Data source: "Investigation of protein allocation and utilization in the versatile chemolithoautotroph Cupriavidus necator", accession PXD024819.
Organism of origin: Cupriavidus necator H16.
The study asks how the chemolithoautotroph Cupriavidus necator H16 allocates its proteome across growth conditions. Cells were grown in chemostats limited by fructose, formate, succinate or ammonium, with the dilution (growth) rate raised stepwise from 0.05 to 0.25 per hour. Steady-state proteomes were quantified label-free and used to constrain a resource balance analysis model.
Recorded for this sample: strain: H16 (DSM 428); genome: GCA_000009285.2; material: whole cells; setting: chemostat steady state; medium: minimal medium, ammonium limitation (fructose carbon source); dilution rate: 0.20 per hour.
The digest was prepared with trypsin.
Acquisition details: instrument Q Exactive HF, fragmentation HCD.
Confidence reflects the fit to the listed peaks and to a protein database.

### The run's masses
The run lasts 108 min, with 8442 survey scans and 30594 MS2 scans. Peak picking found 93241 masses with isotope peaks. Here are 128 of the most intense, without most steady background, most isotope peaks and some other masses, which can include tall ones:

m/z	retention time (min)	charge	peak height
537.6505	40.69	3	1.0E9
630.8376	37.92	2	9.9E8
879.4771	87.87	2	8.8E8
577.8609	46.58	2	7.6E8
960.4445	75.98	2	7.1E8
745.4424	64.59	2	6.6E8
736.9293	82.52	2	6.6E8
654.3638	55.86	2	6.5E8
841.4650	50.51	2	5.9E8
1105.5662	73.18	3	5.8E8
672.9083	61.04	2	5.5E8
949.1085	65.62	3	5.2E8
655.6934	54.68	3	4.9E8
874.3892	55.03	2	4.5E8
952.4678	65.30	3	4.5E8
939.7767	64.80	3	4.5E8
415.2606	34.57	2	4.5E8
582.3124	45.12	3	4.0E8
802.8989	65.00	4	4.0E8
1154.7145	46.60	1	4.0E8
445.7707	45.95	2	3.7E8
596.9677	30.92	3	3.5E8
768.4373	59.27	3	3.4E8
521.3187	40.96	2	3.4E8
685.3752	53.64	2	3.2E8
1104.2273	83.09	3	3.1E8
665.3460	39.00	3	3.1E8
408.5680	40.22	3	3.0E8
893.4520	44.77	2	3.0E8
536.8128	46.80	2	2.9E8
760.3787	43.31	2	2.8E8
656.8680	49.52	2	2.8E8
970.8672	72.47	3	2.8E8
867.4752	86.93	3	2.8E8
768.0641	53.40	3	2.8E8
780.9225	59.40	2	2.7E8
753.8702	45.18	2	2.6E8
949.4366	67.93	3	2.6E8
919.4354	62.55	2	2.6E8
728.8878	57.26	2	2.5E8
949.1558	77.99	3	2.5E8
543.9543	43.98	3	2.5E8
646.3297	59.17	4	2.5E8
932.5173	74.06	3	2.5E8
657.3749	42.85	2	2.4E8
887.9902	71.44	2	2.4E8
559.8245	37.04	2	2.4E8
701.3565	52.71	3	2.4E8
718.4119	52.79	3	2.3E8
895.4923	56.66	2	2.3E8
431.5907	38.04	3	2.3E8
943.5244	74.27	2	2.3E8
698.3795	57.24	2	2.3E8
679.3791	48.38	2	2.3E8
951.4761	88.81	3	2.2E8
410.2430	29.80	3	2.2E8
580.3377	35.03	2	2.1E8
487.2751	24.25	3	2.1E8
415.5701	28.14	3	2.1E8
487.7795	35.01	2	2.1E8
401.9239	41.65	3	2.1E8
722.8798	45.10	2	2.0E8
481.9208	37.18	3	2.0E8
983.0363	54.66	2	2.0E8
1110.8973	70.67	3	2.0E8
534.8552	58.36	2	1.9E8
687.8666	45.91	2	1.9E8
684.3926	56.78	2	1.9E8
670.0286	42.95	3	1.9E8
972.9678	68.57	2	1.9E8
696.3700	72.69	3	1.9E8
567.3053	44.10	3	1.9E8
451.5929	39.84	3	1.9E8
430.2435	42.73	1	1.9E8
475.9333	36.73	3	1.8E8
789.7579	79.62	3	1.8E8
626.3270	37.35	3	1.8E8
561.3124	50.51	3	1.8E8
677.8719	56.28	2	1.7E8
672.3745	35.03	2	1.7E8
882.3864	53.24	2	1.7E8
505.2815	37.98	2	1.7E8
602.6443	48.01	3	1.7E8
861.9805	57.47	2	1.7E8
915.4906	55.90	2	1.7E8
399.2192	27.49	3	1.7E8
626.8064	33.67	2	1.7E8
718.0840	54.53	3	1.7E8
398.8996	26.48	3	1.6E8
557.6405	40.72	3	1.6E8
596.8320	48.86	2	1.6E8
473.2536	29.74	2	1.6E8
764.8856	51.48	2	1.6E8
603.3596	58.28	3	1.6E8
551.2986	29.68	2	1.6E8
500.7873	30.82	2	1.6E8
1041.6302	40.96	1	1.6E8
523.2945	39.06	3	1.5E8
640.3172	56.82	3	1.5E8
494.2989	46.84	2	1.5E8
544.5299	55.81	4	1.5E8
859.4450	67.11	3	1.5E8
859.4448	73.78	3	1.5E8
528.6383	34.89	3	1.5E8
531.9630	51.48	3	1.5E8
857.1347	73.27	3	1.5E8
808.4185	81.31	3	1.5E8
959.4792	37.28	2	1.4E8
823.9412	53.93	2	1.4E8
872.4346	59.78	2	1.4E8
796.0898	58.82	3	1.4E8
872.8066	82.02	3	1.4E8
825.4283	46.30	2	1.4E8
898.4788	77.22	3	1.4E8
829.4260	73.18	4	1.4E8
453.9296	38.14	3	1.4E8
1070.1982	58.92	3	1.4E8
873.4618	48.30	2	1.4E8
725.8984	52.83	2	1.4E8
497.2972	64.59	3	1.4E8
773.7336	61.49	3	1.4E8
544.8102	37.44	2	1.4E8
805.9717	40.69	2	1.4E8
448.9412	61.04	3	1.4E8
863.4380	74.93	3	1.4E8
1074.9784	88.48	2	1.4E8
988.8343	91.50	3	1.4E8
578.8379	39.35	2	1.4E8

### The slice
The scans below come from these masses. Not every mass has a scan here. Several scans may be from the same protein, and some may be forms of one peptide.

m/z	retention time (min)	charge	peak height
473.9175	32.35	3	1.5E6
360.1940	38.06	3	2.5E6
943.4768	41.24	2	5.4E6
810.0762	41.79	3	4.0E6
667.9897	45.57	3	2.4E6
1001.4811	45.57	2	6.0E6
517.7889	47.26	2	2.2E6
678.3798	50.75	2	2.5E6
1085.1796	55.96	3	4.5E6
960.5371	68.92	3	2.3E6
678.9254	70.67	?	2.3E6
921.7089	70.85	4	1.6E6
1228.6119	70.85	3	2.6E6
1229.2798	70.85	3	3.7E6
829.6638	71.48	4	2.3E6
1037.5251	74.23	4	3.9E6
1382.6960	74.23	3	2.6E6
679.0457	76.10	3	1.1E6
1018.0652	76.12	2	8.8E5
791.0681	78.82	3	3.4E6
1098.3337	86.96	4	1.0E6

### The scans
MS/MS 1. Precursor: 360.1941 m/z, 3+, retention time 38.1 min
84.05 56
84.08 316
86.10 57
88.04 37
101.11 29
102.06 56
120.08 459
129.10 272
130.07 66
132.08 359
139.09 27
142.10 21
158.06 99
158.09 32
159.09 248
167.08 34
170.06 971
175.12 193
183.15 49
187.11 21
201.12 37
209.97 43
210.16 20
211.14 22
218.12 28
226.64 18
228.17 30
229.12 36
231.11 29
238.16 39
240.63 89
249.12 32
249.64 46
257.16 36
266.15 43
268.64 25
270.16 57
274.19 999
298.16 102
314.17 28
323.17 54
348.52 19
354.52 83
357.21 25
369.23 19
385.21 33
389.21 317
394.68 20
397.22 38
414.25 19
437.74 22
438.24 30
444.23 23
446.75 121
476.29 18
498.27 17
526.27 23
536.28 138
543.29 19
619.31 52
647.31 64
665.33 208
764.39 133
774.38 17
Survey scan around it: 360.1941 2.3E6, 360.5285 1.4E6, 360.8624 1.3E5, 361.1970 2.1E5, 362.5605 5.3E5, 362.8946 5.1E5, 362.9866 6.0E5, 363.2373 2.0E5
Assigned peaks: y1 +R = 175.12 | y2 +V = 274.19 | y3 +D = 389.21 | y4 +F = 536.28 | y4++ = 268.64 | y5 +E = 665.33 | y6 +V = 764.39 | y7++ +K = 446.75 | b2++ +WK = 158.09 | b3 +V = 414.25 | b4 +E = 543.29 | y2-NH3 = 257.16 | y5-H2O = 647.31 | y7-H2O++ = 437.74 | y7-NH3++ = 438.24 | b2-NH3 = 298.16 | b3-NH3 = 397.22 | b4-NH3 = 526.27 | b6-NH3++ = 394.68 | p-NH3+++ = 354.52 | int(VE-CO) = 201.12 | int(KV) = 228.17 | int(VE) = 229.12 | int(KVE) = 357.21 | imm E-H2O = 84.05 | imm K-NH3 = 84.08 | imm D = 88.04 | imm K = 101.11 | imm E = 102.06 | imm F = 120.08 | imm W = 159.09
Suggested sequence: WKVEFDVR
Est. probability: 0.99
Other possibilities: none close
Protein: Hsp70 family protein (H16_A1624, Q0KB65)

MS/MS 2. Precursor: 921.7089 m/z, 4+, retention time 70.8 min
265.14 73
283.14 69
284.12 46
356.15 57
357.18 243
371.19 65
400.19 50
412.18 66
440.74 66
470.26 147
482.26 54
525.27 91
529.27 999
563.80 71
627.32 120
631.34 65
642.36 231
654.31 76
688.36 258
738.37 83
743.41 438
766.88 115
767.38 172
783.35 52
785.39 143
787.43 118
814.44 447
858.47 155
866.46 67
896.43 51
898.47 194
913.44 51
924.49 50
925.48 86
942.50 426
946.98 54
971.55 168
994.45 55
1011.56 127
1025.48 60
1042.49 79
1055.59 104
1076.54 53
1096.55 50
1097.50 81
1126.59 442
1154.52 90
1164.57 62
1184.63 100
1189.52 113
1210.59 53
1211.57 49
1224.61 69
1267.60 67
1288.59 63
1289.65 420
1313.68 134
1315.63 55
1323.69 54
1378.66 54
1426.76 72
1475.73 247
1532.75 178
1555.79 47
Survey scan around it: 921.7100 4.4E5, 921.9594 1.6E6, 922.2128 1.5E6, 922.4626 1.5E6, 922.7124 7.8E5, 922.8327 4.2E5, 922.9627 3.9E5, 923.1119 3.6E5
Assigned peaks: y5 = 529.27 | y5++ = 265.14 | y6 +L = 642.36 | y7 +T = 743.41 | y8 +A = 814.44 | y9 +Q = 942.50 | y10 +I = 1055.59 | y11 +E = 1184.63 | y12 +E = 1313.68 | y13 +L = 1426.76 | y14 +E = 1555.79 | y19++ = 1076.54 | b3 +RQD = 400.19 | b5 +QV = 627.32 | b7 +GT = 785.39 | b8 +L = 898.47 | b9 +L = 1011.56 | b10 +D = 1126.59 | b10++ = 563.80 | b11 +Y = 1289.65 | b12 +W = 1475.73 | b12++ = 738.37 | b13 +G = 1532.75 | b13++ = 766.88 | y9-H2O = 924.49 | y20-NH3++ = 1096.55 | b7-H2O = 767.38 | b8-H2O++ = 440.74 | int(GPE) = 284.12 | int(PEE) = 356.15 | int(ELQ) = 371.19
Suggested sequence: RQDQVGTLLDYWGPEELQELEEIQATLPAEGR
Est. probability: 0.99
Other possibilities: none close
Protein: Hsp70 family protein (H16_A1624, Q0KB65)

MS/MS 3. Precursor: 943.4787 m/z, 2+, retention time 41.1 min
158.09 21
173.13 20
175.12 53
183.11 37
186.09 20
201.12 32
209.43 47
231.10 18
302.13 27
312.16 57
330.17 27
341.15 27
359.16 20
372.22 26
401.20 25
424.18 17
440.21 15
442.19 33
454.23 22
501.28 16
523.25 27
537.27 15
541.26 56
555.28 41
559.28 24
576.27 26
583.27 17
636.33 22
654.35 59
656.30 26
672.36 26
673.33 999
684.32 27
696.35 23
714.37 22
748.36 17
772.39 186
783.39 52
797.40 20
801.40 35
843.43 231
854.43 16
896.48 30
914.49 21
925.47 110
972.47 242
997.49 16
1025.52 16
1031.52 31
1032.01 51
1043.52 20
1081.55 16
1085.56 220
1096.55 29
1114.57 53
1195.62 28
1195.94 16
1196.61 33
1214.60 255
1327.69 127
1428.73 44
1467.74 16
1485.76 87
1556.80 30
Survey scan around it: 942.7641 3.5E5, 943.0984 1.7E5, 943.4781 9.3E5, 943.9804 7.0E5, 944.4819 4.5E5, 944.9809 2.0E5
Assigned peaks: y1 +R = 175.12 | y6 = 576.27 | y7 +P = 673.33 | y8 +V = 772.39 | y9 +A = 843.43 | y10 +E = 972.47 | y11 +L = 1085.56 | y12 +E = 1214.60 | y13 +L = 1327.69 | y14 +T = 1428.73 | y15 +G = 1485.76 | y16 +A = 1556.80 | b2 +VT = 201.12 | b3 +E = 330.17 | b4 +A = 401.20 | b6 +GT = 559.28 | b7 +L = 672.36 | b8 +E = 801.40 | b9 +L = 914.49 | b10 +E = 1043.52 | b11 +A = 1114.57 | y1-NH3 = 158.09 | y7-NH3 = 656.30 | y15-H2O = 1467.74 | b2-H2O = 183.11 | b3-H2O = 312.16 | b5-H2O = 440.21 | b6-H2O = 541.26 | b7-H2O = 654.35 | b8-H2O = 783.39 | b9-H2O = 896.48 | b10-H2O = 1025.52 | b11-H2O = 1096.55 | b12-H2O = 1195.62 | a2 = 173.13 | int(TE) = 231.10 | int(TEA) = 302.13 | int(TEAG) = 359.16
Suggested sequence: VTEAGTLELEAVPGGSAER
Est. probability: 0.99
Other possibilities: none close
Protein: Hsp70 family protein (H16_A1624, Q0KB65)

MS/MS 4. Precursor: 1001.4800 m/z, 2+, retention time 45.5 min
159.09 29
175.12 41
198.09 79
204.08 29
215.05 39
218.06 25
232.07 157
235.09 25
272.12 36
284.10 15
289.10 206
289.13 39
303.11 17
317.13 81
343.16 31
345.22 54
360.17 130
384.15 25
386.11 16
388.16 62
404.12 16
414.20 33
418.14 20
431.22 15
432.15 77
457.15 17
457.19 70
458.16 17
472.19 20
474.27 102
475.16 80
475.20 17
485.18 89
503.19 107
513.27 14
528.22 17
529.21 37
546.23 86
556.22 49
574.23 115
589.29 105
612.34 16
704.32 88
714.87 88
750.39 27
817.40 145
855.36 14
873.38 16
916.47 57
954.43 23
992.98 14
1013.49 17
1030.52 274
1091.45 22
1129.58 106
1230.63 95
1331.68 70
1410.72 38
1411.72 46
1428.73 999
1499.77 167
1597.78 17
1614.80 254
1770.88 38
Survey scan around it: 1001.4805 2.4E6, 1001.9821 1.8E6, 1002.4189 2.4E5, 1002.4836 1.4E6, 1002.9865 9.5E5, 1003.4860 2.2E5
Assigned peaks: y1 +R = 175.12 | y3 +GI = 345.22 | y4 +E = 474.27 | y5 +D = 589.29 | y6 +D = 704.32 | y7 +L = 817.40 | y8 +V = 916.47 | y9 +N = 1030.52 | y10 +V = 1129.58 | y11 +T = 1230.63 | y12 +T = 1331.68 | y13 +P = 1428.73 | y13++ = 714.87 | y14 +A = 1499.77 | y14++ = 750.39 | y15 +D = 1614.80 | y17 +GV = 1770.88 | b2 +AC[+57.0215] = 232.07 | b3 +G = 289.10 | b4 +V = 388.16 | b5 +D = 503.19 | b6 +A = 574.23 | b9 +PTT = 873.38 | y9-NH3 = 1013.49 | y13-H2O = 1410.72 | y15-NH3 = 1597.78 | b5-H2O = 485.18 | b6-H2O = 556.22 | b9-H2O = 855.36 | b10-H2O = 954.43 | a2 = 204.08 | a4 = 360.17 | a5 = 475.20 | a6 = 546.23 | int(C[+57.0215]G) = 218.06 | int(GVD) = 272.12 | int(C[+57.0215]GV) = 317.13 | int(GVDA) = 343.16 | int(C[+57.0215]GVD) = 432.15 | int(PTTVN) = 513.27 | int(PTTVNV) = 612.34 | y13-H2O isotope = 1411.72
Suggested sequence: AC[+57.0215]GVDAPTTVNVLDDEGIR
Est. probability: 0.99
Other possibilities: none close
Protein: Glutaredoxin (H16_A3343, Q0K6F9)

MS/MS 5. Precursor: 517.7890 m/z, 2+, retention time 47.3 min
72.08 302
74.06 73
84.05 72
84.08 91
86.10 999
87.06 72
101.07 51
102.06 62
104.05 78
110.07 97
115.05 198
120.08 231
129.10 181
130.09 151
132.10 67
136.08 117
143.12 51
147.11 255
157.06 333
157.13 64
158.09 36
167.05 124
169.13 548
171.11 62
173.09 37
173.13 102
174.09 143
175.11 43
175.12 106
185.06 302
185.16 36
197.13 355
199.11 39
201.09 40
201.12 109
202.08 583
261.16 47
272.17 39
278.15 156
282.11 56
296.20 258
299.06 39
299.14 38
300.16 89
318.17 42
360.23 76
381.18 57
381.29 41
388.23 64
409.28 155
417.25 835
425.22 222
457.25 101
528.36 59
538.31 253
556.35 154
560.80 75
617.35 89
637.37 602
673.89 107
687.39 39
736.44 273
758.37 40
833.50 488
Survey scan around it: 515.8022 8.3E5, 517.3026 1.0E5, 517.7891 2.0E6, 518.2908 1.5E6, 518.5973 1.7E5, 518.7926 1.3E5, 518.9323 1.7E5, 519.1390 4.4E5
Assigned peaks: y1 +K = 147.11 | y2 +M = 278.15 | y3 +F = 425.22 | y4 +L = 538.31 | y5 +V = 637.37 | y6 +V = 736.44 | y7 +P = 833.50 | y7++ = 417.25 | b2 +SN = 202.08 | b3 +P = 299.14 | y1-H2O = 129.10 | y1-NH3 = 130.09 | b2-NH3 = 185.06 | b3-NH3 = 282.11 | b4-NH3 = 381.18 | a2 = 174.09 | int(PV-CO) = 169.13 | int(PV) = 197.13 | int(LF) = 261.16 | int(PVV) = 296.20 | int(VLF) = 360.23 | int(PVVL) = 409.28 | int(PVVLF) = 556.35 | int(PVVLFM) = 687.39 | imm V = 72.08 | imm K-NH3 = 84.08 | imm L/I = 86.10 | imm N = 87.06 | imm M = 104.05 | imm F = 120.08
Suggested sequence: SNPVVLFMK
Est. probability: 0.99
Other possibilities: none close
Protein: Glutaredoxin (H16_A3343, Q0K6F9)

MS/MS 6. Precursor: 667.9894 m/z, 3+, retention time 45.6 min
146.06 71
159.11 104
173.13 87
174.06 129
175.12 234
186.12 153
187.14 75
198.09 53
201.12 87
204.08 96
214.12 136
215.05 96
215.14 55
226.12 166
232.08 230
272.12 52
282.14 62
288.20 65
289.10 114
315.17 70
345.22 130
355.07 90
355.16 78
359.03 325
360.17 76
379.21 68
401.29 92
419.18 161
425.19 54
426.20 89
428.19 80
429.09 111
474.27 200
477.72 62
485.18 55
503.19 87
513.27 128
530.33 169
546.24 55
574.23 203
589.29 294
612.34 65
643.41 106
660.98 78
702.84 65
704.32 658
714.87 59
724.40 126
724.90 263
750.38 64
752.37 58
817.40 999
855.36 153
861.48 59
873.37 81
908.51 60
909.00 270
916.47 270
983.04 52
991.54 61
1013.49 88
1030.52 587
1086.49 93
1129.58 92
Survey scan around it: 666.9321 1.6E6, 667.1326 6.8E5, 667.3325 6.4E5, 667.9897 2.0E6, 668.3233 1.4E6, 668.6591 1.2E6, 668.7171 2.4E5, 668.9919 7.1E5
Same neutral mass as scan 4, in a different charge state and at about the same time. Shared peaks include scan 4's y4, y5, y6, y7, y8, y9, y10 and y13++.
Assigned peaks: y1 +R = 175.12 | y2 +I = 288.20 | y3 +G = 345.22 | y4 +E = 474.27 | y5 +D = 589.29 | y6 +D = 704.32 | y7 +L = 817.40 | y8 +V = 916.47 | y9 +N = 1030.52 | y10 +V = 1129.58 | y13++ +PTT = 714.87 | b2 +AC[+57.0215] = 232.08 | b3 +G = 289.10 | b5 +VD = 503.19 | b6 +A = 574.23 | b9 +PTT = 873.37 | b11 +VN = 1086.49 | y9-NH3 = 1013.49 | b5-H2O = 485.18 | b9-H2O = 855.36 | a2 = 204.08 | a6 = 546.24 | int(TV-CO) = 173.13 | int(VN-CO) = 186.12 | int(TV) = 201.12 | int(VN) = 214.12 | int(GVD) = 272.12 | int(TVN) = 315.17 | int(PTTVN) = 513.27 | int(PTTVNV) = 612.34
Suggested sequence: AC[+57.0215]GVDAPTTVNVLDDEGIR
Est. probability: 0.99
Other possibilities: none close
Protein: Glutaredoxin (H16_A3343, Q0K6F9)

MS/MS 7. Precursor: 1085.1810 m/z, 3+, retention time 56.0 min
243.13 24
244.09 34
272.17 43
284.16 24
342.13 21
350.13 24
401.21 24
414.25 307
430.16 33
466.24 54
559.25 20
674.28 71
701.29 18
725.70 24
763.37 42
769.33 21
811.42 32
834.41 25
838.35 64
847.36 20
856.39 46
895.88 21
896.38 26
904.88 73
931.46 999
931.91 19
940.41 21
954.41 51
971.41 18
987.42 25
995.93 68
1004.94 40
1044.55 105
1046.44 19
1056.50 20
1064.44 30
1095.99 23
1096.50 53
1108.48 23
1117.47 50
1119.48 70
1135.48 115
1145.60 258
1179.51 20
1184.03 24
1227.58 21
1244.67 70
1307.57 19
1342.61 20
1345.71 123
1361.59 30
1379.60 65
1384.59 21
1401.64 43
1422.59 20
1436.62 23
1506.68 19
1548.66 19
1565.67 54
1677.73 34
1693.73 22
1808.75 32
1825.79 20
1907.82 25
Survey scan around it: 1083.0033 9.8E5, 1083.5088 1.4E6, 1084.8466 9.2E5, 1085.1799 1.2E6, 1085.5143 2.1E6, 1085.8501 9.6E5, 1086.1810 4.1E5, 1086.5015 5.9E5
Assigned peaks: y4 = 414.25 | y7 +SFD = 763.37 | y8 +A = 834.41 | y9 +P = 931.46 | y9++ = 466.24 | y10 +I = 1044.55 | y11 +T = 1145.60 | y12 +V = 1244.67 | y13 +T = 1345.71 | b6 = 701.29 | b7 +H = 838.35 | b9 +PE = 1064.44 | b10 +A = 1135.48 | b12 +PF = 1379.60 | b13 +G = 1436.62 | b14 +E = 1565.67 | b15 +Q = 1693.73 | b15++ = 847.36 | b16 +D = 1808.75 | b16++ = 904.88 | b17 +V = 1907.82 | b17++ = 954.41 | b18++ +T = 1004.94 | b9-H2O = 1046.44 | b10-H2O = 1117.47 | b12-H2O = 1361.59 | b16-H2O++ = 895.88 | b18-H2O++ = 995.93 | b20-H2O++ = 1095.99 | int(DQ) = 244.09 | int(SFD) = 350.13 | int(GEQD) = 430.16 | int(PFGEQ) = 559.25 | int(PFGEQD) = 674.28 | b16-H2O++ isotope = 896.38 | b20-H2O++ isotope = 1096.50
Suggested sequence: EAWDQAHPEAPFGEQDVTVTIPASFDPAAR via the M+1 peak
Est. probability: 0.99
Other possibilities: none close
Protein: Hsp70 family protein (H16_A1624, Q0KB65)

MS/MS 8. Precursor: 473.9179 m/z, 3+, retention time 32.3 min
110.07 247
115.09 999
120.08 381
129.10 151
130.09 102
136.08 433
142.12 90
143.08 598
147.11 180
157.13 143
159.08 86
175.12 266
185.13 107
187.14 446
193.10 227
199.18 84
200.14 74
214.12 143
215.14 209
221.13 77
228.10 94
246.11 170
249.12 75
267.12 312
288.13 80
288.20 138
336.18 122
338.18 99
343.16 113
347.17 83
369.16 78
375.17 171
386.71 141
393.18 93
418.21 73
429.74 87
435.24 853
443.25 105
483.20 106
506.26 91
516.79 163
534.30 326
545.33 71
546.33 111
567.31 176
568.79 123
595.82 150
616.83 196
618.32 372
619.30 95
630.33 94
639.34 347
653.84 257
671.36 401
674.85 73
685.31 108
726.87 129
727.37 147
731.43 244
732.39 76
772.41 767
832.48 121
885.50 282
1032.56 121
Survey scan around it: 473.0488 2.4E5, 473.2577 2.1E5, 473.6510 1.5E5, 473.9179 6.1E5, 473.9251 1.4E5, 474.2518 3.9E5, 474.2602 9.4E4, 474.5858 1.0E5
Assigned peaks: y1 +R = 175.12 | y2 +Y = 338.18 | y3 +P = 435.24 | y4 +V = 534.30 | y5 +H = 671.36 | y5++ = 336.18 | y6 +T = 772.41 | y6++ = 386.71 | y7 +I = 885.50 | y7++ = 443.25 | y8 +F = 1032.56 | y8++ = 516.79 | y9++ +T = 567.31 | y10++ +G = 595.82 | y11++ +S = 639.34 | y12++ +A = 674.85 | b2 +AA = 143.08 | y3-NH3 = 418.21 | b7-H2O = 630.33 | a2 = 115.09 | int(AS) = 159.08 | int(IT-CO) = 187.14 | int(IT) = 215.14 | int(TF-CO) = 221.13 | int(SGT-H2O) = 228.10 | int(SGT) = 246.11 | int(TF) = 249.12 | int(SGTF) = 393.18 | imm H = 110.07 | imm F = 120.08 | imm Y = 136.08
Suggested sequence: AASGTFITHVPYR
Est. probability: 0.99
Other possibilities: none close
Protein: Probable extra-cytoplasmic solute receptor (H16_B0512, Q0K3W5)

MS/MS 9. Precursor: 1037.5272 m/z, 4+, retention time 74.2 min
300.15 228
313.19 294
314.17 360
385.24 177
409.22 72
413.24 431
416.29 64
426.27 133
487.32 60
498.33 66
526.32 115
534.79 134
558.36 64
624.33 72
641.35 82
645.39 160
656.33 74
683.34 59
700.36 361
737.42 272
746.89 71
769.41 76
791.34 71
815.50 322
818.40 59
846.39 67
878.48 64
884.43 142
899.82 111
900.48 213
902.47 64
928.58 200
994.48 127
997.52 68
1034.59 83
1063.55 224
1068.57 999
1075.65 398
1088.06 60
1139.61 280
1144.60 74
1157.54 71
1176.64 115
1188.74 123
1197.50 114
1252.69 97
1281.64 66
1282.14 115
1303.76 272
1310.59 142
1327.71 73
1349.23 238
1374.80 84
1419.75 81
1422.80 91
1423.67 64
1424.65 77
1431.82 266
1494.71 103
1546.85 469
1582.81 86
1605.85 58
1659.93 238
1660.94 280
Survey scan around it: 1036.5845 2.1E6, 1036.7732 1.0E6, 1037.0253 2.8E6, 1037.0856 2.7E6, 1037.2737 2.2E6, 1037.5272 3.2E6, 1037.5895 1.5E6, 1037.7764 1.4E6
Assigned peaks: y7 = 700.36 | y9 +SL = 900.48 | y11 +PA = 1068.57 | y11++ = 534.79 | y12 +A = 1139.61 | y13 +L = 1252.69 | y15 +GL = 1422.80 | y24++ = 1281.64 | b3 +IAQ = 313.19 | b4 +L = 426.27 | b7 +PDV = 737.42 | b10 +PTV = 1034.59 | b14 = 1419.75 | b15 +Y = 1582.81 | y7-NH3 = 683.34 | int(VAE) = 300.15 | y24++ isotope = 1282.14
Suggested sequence: IAQLPDVPTVAEQGYPGFEMTQWYGLLAPASLPQAAADK via the M+3 peak
Est. probability: 0.90
Other possibilities: none close
Protein: Probable extra-cytoplasmic solute receptor (H16_B0512, Q0K3W5)

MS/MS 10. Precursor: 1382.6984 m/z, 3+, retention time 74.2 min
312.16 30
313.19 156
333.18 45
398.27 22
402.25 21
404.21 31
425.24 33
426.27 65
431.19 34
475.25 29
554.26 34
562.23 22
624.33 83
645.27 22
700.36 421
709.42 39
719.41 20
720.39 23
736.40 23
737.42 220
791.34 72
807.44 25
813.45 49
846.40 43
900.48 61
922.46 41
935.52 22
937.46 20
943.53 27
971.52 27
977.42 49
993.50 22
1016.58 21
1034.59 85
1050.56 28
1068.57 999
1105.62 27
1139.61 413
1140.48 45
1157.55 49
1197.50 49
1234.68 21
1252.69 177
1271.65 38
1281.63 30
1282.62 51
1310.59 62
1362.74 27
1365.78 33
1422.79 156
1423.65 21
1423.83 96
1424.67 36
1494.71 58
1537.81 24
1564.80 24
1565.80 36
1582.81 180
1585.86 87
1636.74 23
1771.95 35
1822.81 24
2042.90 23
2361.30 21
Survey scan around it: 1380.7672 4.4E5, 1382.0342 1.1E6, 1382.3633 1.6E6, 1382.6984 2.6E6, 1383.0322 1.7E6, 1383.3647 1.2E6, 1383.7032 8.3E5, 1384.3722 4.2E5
Assigned peaks: y3 +ADK = 333.18 | y4 +A = 404.21 | y5 +A = 475.25 | y7 +PQ = 700.36 | y8 +L = 813.45 | y9 +S = 900.48 | y10 +A = 971.52 | y11 +P = 1068.57 | y12 +A = 1139.61 | y13 +L = 1252.69 | y14 +L = 1365.78 | y15 +G = 1422.79 | y16 +Y = 1585.86 | y17 +W = 1771.95 | y24++ = 1281.63 | b3 +IAQ = 313.19 | b4 +L = 426.27 | b7 +PDV = 737.42 | b9 +PT = 935.52 | b10 +V = 1034.59 | b11 +A = 1105.62 | b12 +E = 1234.68 | b13 +Q = 1362.74 | b15 +GY = 1582.81 | y11-H2O = 1050.56 | b7-H2O = 719.41 | b7-NH3 = 720.39 | b10-H2O = 1016.58 | b15-H2O = 1564.80 | b15-NH3 = 1565.80 | a4 = 398.27 | a7 = 709.42 | int(PDV) = 312.16 | int(LPDV) = 425.24 | int(PGFE) = 431.19 | int(PQAAAD) = 554.26 | int(PGFEM) = 562.23
Suggested sequence: IAQLPDVPTVAEQGYPGFEMTQWYGLLAPASLPQAAADK via the M+2 peak
Est. probability: 0.99
Other possibilities: none close
Protein: Probable extra-cytoplasmic solute receptor (H16_B0512, Q0K3W5)

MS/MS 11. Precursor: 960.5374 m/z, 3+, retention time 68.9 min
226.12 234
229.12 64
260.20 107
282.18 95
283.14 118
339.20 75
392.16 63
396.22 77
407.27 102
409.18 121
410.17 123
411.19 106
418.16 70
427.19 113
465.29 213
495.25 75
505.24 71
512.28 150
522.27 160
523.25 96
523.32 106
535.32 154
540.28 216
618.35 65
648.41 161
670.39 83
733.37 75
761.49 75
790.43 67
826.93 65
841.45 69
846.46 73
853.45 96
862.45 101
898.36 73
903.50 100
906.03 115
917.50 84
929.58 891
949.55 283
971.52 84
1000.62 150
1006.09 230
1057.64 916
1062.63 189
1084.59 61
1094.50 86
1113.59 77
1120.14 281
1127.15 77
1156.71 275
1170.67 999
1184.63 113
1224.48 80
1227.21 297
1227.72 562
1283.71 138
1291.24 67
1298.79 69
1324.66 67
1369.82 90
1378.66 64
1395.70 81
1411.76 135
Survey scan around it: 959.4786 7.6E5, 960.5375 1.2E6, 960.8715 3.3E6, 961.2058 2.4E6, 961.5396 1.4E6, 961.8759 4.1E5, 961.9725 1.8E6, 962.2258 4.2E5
Assigned peaks: y2 +IK = 260.20 | y3 +F = 407.27 | y4 +Q = 535.32 | y5 +I = 648.41 | y6 +I = 761.49 | y8 +PA = 929.58 | y8++ = 465.29 | y9 +A = 1000.62 | y10 +G = 1057.64 | y11 +V = 1156.71 | y13 +AA = 1298.79 | y14 +A = 1369.82 | y18++ = 906.03 | y19++ +S = 949.55 | y20++ +L = 1006.09 | y21++ +L = 1062.63 | y22++ +D = 1120.14 | y23++ +T = 1170.67 | y24++ +I = 1227.21 | y25++ +Q = 1291.24 | b5 = 427.19 | b6 +I = 540.28 | b17++ = 826.93 | b18++ +A = 862.45 | b5-H2O = 409.18 | b5-NH3 = 410.17 | b6-H2O = 522.27 | b6-NH3 = 523.25 | b18-H2O++ = 853.45 | a6 = 512.28 | int(PQ) = 226.12 | int(DL) = 229.12 | int(PAI) = 282.18 | int(GPQ) = 283.14 | int(PQI) = 339.20 | int(GPQI) = 396.22 | int(PAIIQ) = 523.32 | int(PAIIQF) = 670.39 | y24++ isotope = 1227.72
Suggested sequence: GSGPQITDLLSGRLDAAAVGAPAIIQFIK
Est. probability: 0.99
Other possibilities: none close
Protein: Probable extra-cytoplasmic solute receptor (H16_B0512, Q0K3W5)

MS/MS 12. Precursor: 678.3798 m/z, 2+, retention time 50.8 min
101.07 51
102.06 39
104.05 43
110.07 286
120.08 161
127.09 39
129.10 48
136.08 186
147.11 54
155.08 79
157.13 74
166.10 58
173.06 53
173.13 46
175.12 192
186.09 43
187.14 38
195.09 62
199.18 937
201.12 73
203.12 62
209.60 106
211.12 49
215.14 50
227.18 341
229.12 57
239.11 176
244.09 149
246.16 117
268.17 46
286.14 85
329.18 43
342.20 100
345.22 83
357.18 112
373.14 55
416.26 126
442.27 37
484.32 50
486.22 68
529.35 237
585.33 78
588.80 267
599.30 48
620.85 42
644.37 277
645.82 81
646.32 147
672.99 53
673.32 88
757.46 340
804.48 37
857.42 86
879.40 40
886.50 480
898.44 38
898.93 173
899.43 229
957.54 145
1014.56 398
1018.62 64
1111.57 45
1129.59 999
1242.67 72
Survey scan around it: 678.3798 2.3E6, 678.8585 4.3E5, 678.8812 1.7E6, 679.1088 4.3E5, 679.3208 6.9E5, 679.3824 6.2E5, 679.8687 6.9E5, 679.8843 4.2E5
Assigned peaks: y1 +R = 175.12 | y2 +A = 246.16 | y3 +V = 345.22 | y4 +A = 416.26 | y5 +L = 529.35 | y6 +D = 644.37 | y7 +L = 757.46 | y8 +E = 886.50 | y9 +A = 957.54 | y10 +G = 1014.56 | y11 +D = 1129.59 | y12 +L = 1242.67 | b2 +LL = 227.18 | b3 +D = 342.20 | b6 +GAE = 599.30 | y11-H2O = 1111.57 | a2 = 199.18 | int(DG) = 173.06 | int(LD-CO) = 201.12 | int(LD) = 229.12 | int(DGA) = 244.09 | int(LDG) = 286.14 | int(LDGA) = 357.18 | int(DGAE) = 373.14 | imm E = 102.06
Suggested sequence: LLDGAELDLAVAR
Est. probability: 0.99
Other possibilities: none close
Protein: Hsp70 family protein (H16_A1624, Q0KB65)

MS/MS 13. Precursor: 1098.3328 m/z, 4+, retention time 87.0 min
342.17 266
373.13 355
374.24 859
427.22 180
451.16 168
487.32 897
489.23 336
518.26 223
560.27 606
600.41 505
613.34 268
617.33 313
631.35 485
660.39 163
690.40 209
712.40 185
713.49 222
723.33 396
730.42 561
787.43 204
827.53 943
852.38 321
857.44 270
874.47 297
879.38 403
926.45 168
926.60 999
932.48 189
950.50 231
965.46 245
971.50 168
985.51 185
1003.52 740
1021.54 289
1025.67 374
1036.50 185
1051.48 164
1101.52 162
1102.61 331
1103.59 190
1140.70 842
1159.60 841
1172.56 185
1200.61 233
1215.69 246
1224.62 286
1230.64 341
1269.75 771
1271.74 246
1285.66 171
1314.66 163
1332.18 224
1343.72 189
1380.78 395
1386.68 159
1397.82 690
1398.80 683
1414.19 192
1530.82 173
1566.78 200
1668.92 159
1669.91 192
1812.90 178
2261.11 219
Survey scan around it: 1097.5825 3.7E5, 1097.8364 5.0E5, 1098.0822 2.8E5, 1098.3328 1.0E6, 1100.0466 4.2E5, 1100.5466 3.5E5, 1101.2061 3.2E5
Assigned peaks: -
Suggested sequence: unassigned

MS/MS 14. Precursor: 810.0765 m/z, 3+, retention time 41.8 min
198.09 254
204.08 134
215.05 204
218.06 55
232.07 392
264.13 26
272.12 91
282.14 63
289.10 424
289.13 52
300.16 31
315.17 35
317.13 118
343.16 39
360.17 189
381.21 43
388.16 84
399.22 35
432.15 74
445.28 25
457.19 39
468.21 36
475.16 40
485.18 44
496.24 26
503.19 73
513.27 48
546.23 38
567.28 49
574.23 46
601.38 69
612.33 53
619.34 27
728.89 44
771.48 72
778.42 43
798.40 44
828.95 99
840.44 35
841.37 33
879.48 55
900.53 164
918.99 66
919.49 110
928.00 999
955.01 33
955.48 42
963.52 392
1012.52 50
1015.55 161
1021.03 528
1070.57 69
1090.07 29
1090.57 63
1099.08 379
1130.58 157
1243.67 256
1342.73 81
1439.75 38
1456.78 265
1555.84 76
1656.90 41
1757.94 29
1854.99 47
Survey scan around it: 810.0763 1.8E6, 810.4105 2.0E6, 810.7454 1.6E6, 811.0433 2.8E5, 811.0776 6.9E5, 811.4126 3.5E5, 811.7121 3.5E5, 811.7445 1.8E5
Relative to scan 6, the neutral mass is about 426.26 Da heavier. Recurring here: that scan's b2, b3, b5 and b6. Shifted by that mass: that scan's y1 to 601.38 (y5 here), y3 to 771.48 (y7 here), y4 to 900.53 (y8 here), y5 to 1015.55 (y9 here), y6 to 1130.58 (y10 here).
Assigned peaks: y4 = 445.28 | y5 +R = 601.38 | y7 +GI = 771.48 | y8 +E = 900.53 | y9 +D = 1015.55 | y10 +D = 1130.58 | y11 +L = 1243.67 | y12 +V = 1342.73 | y13 +N = 1456.78 | y13++ = 728.89 | y14 +V = 1555.84 | y14++ = 778.42 | y15 +T = 1656.90 | y15++ = 828.95 | y16 +T = 1757.94 | y16++ = 879.48 | y17 +P = 1854.99 | y17++ = 928.00 | y18++ +A = 963.52 | y19++ +D = 1021.03 | y20++ +V = 1070.57 | y21++ +G = 1099.08 | b2 +AC[+57.0215] = 232.07 | b3 +G = 289.10 | b4 +V = 388.16 | b5 +D = 503.19 | b6 +A = 574.23 | y13-NH3 = 1439.75 | y17-H2O++ = 918.99 | y17-NH3++ = 919.49 | y18-NH3++ = 955.01 | y19-NH3++ = 1012.52 | y21-H2O++ = 1090.07 | y21-NH3++ = 1090.57 | b5-H2O = 485.18 | a2 = 204.08 | a4 = 360.17 | a6 = 546.23 | int(C[+57.0215]G) = 218.06 | int(GVD) = 272.12 | int(PTT-H2O) = 282.14 | int(PTT) = 300.16 | int(TVN) = 315.17 | int(C[+57.0215]GV) = 317.13 | int(GVDA) = 343.16 | int(PTTV) = 399.22 | int(C[+57.0215]GVD) = 432.15 | int(PTTVN) = 513.27 | int(PTTVNV) = 612.33
Suggested sequence: AC[+57.0215]GVDAPTTVNVLDDEGIRQGIK
Est. probability: 0.99
Other possibilities: none close
Protein: Glutaredoxin (H16_A3343, Q0K6F9)

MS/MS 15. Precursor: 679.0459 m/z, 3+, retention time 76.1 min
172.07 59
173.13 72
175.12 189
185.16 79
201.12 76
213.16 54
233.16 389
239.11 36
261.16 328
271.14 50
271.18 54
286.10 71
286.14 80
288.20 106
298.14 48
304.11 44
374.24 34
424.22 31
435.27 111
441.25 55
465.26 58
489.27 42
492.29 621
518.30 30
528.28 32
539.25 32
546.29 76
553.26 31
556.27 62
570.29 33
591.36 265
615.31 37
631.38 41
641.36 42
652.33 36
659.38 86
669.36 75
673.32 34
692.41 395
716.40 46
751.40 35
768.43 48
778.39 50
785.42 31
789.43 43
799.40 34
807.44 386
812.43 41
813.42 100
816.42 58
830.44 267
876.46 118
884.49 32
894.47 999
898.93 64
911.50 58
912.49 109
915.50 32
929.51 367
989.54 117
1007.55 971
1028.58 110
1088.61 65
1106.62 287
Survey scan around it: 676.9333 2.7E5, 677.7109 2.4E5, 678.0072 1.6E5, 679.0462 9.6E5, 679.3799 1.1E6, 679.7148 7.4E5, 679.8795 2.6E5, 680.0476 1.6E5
Assigned peaks: y1 +R = 175.12 | y2 +I = 288.20 | y3 +F = 435.27 | y4 +G = 492.29 | y5 +V = 591.36 | y6 +T = 692.41 | y7 +D = 807.44 | y8 +S = 894.47 | y9 +L = 1007.55 | y10 +V = 1106.62 | b2 +LF = 261.16 | b3 +L = 374.24 | b4 +D = 489.27 | b5 +G = 546.29 | b6 +L = 659.38 | b7 +G = 716.40 | b8 +N = 830.44 | b9 +V = 929.51 | b10 +V = 1028.58 | y2-NH3 = 271.18 | y7-H2O = 789.43 | y8-H2O = 876.46 | y9-H2O = 989.54 | y10-H2O = 1088.61 | b5-H2O = 528.28 | b6-H2O = 641.36 | b8-H2O = 812.43 | b8-NH3 = 813.42 | b9-H2O = 911.50 | b9-NH3 = 912.49 | a2 = 233.16 | a5 = 518.30 | a6 = 631.38 | int(GN) = 172.07 | int(LS-CO) = 173.13 | int(VL-CO) = 185.16 | int(LS) = 201.12 | int(VL) = 213.16 | int(GNV) = 271.14 | int(SDT-H2O) = 286.10 | int(LDG) = 286.14 | int(SDT) = 304.11
Suggested sequence: LFLDGLGNVVLSDTVGFIR
Est. probability: 0.99
Other possibilities: none close
Protein: GTPase HflX (hflX, Q0K968)

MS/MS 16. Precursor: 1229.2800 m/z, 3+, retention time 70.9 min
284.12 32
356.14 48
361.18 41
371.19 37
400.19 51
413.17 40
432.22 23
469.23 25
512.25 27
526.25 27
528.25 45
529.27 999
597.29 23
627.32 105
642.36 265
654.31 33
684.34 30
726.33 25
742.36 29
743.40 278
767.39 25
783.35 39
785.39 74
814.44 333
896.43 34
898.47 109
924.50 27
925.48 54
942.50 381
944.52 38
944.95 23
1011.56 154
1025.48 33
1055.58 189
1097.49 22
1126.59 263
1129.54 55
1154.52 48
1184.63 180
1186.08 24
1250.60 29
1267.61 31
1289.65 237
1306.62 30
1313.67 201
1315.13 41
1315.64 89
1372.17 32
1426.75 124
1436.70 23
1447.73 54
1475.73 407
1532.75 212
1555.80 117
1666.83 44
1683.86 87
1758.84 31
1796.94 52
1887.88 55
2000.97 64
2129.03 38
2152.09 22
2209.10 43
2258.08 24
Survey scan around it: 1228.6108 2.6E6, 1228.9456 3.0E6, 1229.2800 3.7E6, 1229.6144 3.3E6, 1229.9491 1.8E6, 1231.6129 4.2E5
Assigned peaks: y3 +EGR = 361.18 | y4 +A = 432.22 | y5 +P = 529.27 | y6 +L = 642.36 | y7 +T = 743.40 | y8 +A = 814.44 | y9 +Q = 942.50 | y10 +I = 1055.58 | y11 +E = 1184.63 | y12 +E = 1313.67 | y13 +L = 1426.75 | y14 +E = 1555.80 | y15 +Q = 1683.86 | y16 +L = 1796.94 | y19 +PEE = 2152.09 | y20 +G = 2209.10 | b3 +RQD = 400.19 | b4 +Q = 528.25 | b5 +V = 627.32 | b6 +G = 684.34 | b7 +T = 785.39 | b8 +L = 898.47 | b9 +L = 1011.56 | b10 +D = 1126.59 | b11 +Y = 1289.65 | b12 +W = 1475.73 | b13 +G = 1532.75 | b15 +PE = 1758.84 | b16 +E = 1887.88 | b17 +L = 2000.97 | b18 +Q = 2129.03 | b19 +E = 2258.08 | b19++ = 1129.54 | b20++ +L = 1186.08 | b21++ +E = 1250.60 | b22++ +E = 1315.13 | y5-NH3 = 512.25 | y9-H2O = 924.50 | y9-NH3 = 925.48 | y15-NH3 = 1666.83 | b7-H2O = 767.39 | b22-NH3++ = 1306.62 | a12 = 1447.73 | int(GPE) = 284.12 | int(PEE) = 356.14 | int(ELQ) = 371.19 | int(GPEE) = 413.17 | int(PEEL) = 469.23 | int(PEELQ) = 597.29 | int(PEELQE) = 726.33 | b22++ isotope = 1315.64
Suggested sequence: RQDQVGTLLDYWGPEELQELEEIQATLPAEGR via the M+2 peak
Est. probability: 0.99
Other possibilities: none close
Protein: Hsp70 family protein (H16_A1624, Q0KB65)

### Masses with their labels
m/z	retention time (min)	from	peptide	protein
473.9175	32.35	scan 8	AASGTFITHVPYR	Probable extra-cytoplasmic solute receptor (Q0K3W5)
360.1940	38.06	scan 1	WKVEFDVR	Hsp70 family protein (Q0KB65)
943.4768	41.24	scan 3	VTEAGTLELEAVPGGSAER	Hsp70 family protein (Q0KB65)
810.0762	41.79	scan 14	AC[+57.0215]GVDAPTTVNVLDDEGIRQGIK	Glutaredoxin (Q0K6F9)
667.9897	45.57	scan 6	AC[+57.0215]GVDAPTTVNVLDDEGIR	Glutaredoxin (Q0K6F9)
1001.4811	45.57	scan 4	AC[+57.0215]GVDAPTTVNVLDDEGIR	Glutaredoxin (Q0K6F9)
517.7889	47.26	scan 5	SNPVVLFMK	Glutaredoxin (Q0K6F9)
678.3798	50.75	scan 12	LLDGAELDLAVAR	Hsp70 family protein (Q0KB65)
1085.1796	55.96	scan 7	EAWDQAHPEAPFGEQDVTVTIPASFDPAAR via the M+1 peak	Hsp70 family protein (Q0KB65)
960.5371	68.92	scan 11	GSGPQITDLLSGRLDAAAVGAPAIIQFIK	Probable extra-cytoplasmic solute receptor (Q0K3W5)
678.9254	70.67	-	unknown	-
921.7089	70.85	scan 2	RQDQVGTLLDYWGPEELQELEEIQATLPAEGR	Hsp70 family protein (Q0KB65)
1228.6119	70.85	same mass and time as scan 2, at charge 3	RQDQVGTLLDYWGPEELQELEEIQATLPAEGR	Hsp70 family protein (Q0KB65)
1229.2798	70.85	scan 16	RQDQVGTLLDYWGPEELQELEEIQATLPAEGR via the M+2 peak	Hsp70 family protein (Q0KB65)
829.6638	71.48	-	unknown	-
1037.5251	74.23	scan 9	IAQLPDVPTVAEQGYPGFEMTQWYGLLAPASLPQAAADK via the M+3 peak	Probable extra-cytoplasmic solute receptor (Q0K3W5)
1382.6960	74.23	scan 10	IAQLPDVPTVAEQGYPGFEMTQWYGLLAPASLPQAAADK via the M+2 peak	Probable extra-cytoplasmic solute receptor (Q0K3W5)
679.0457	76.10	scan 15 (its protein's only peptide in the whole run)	LFLDGLGNVVLSDTVGFIR	hflX (rests on one peptide)
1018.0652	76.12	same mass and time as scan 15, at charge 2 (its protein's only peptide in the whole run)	LFLDGLGNVVLSDTVGFIR	hflX (rests on one peptide)
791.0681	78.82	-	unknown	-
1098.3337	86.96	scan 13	unknown	-

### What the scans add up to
- Scans 1, 2, 3, 7, 12 and 16: 5 peptides of Hsp70 family protein (H16_A1624, Q0KB65). These scans cover residues 144-173, 443-455, 539-570 and 584-610 of its 615 residues.
- Scans 4, 5, 6 and 14: 3 peptides of Glutaredoxin (H16_A3343, Q0K6F9). These scans cover residues 35-43 and 63-85 of its 124 residues.
- Scans 8, 9, 10 and 11: 3 peptides of Probable extra-cytoplasmic solute receptor (H16_B0512, Q0K3W5). These scans cover residues 179-220 and 235-273 of its 329 residues.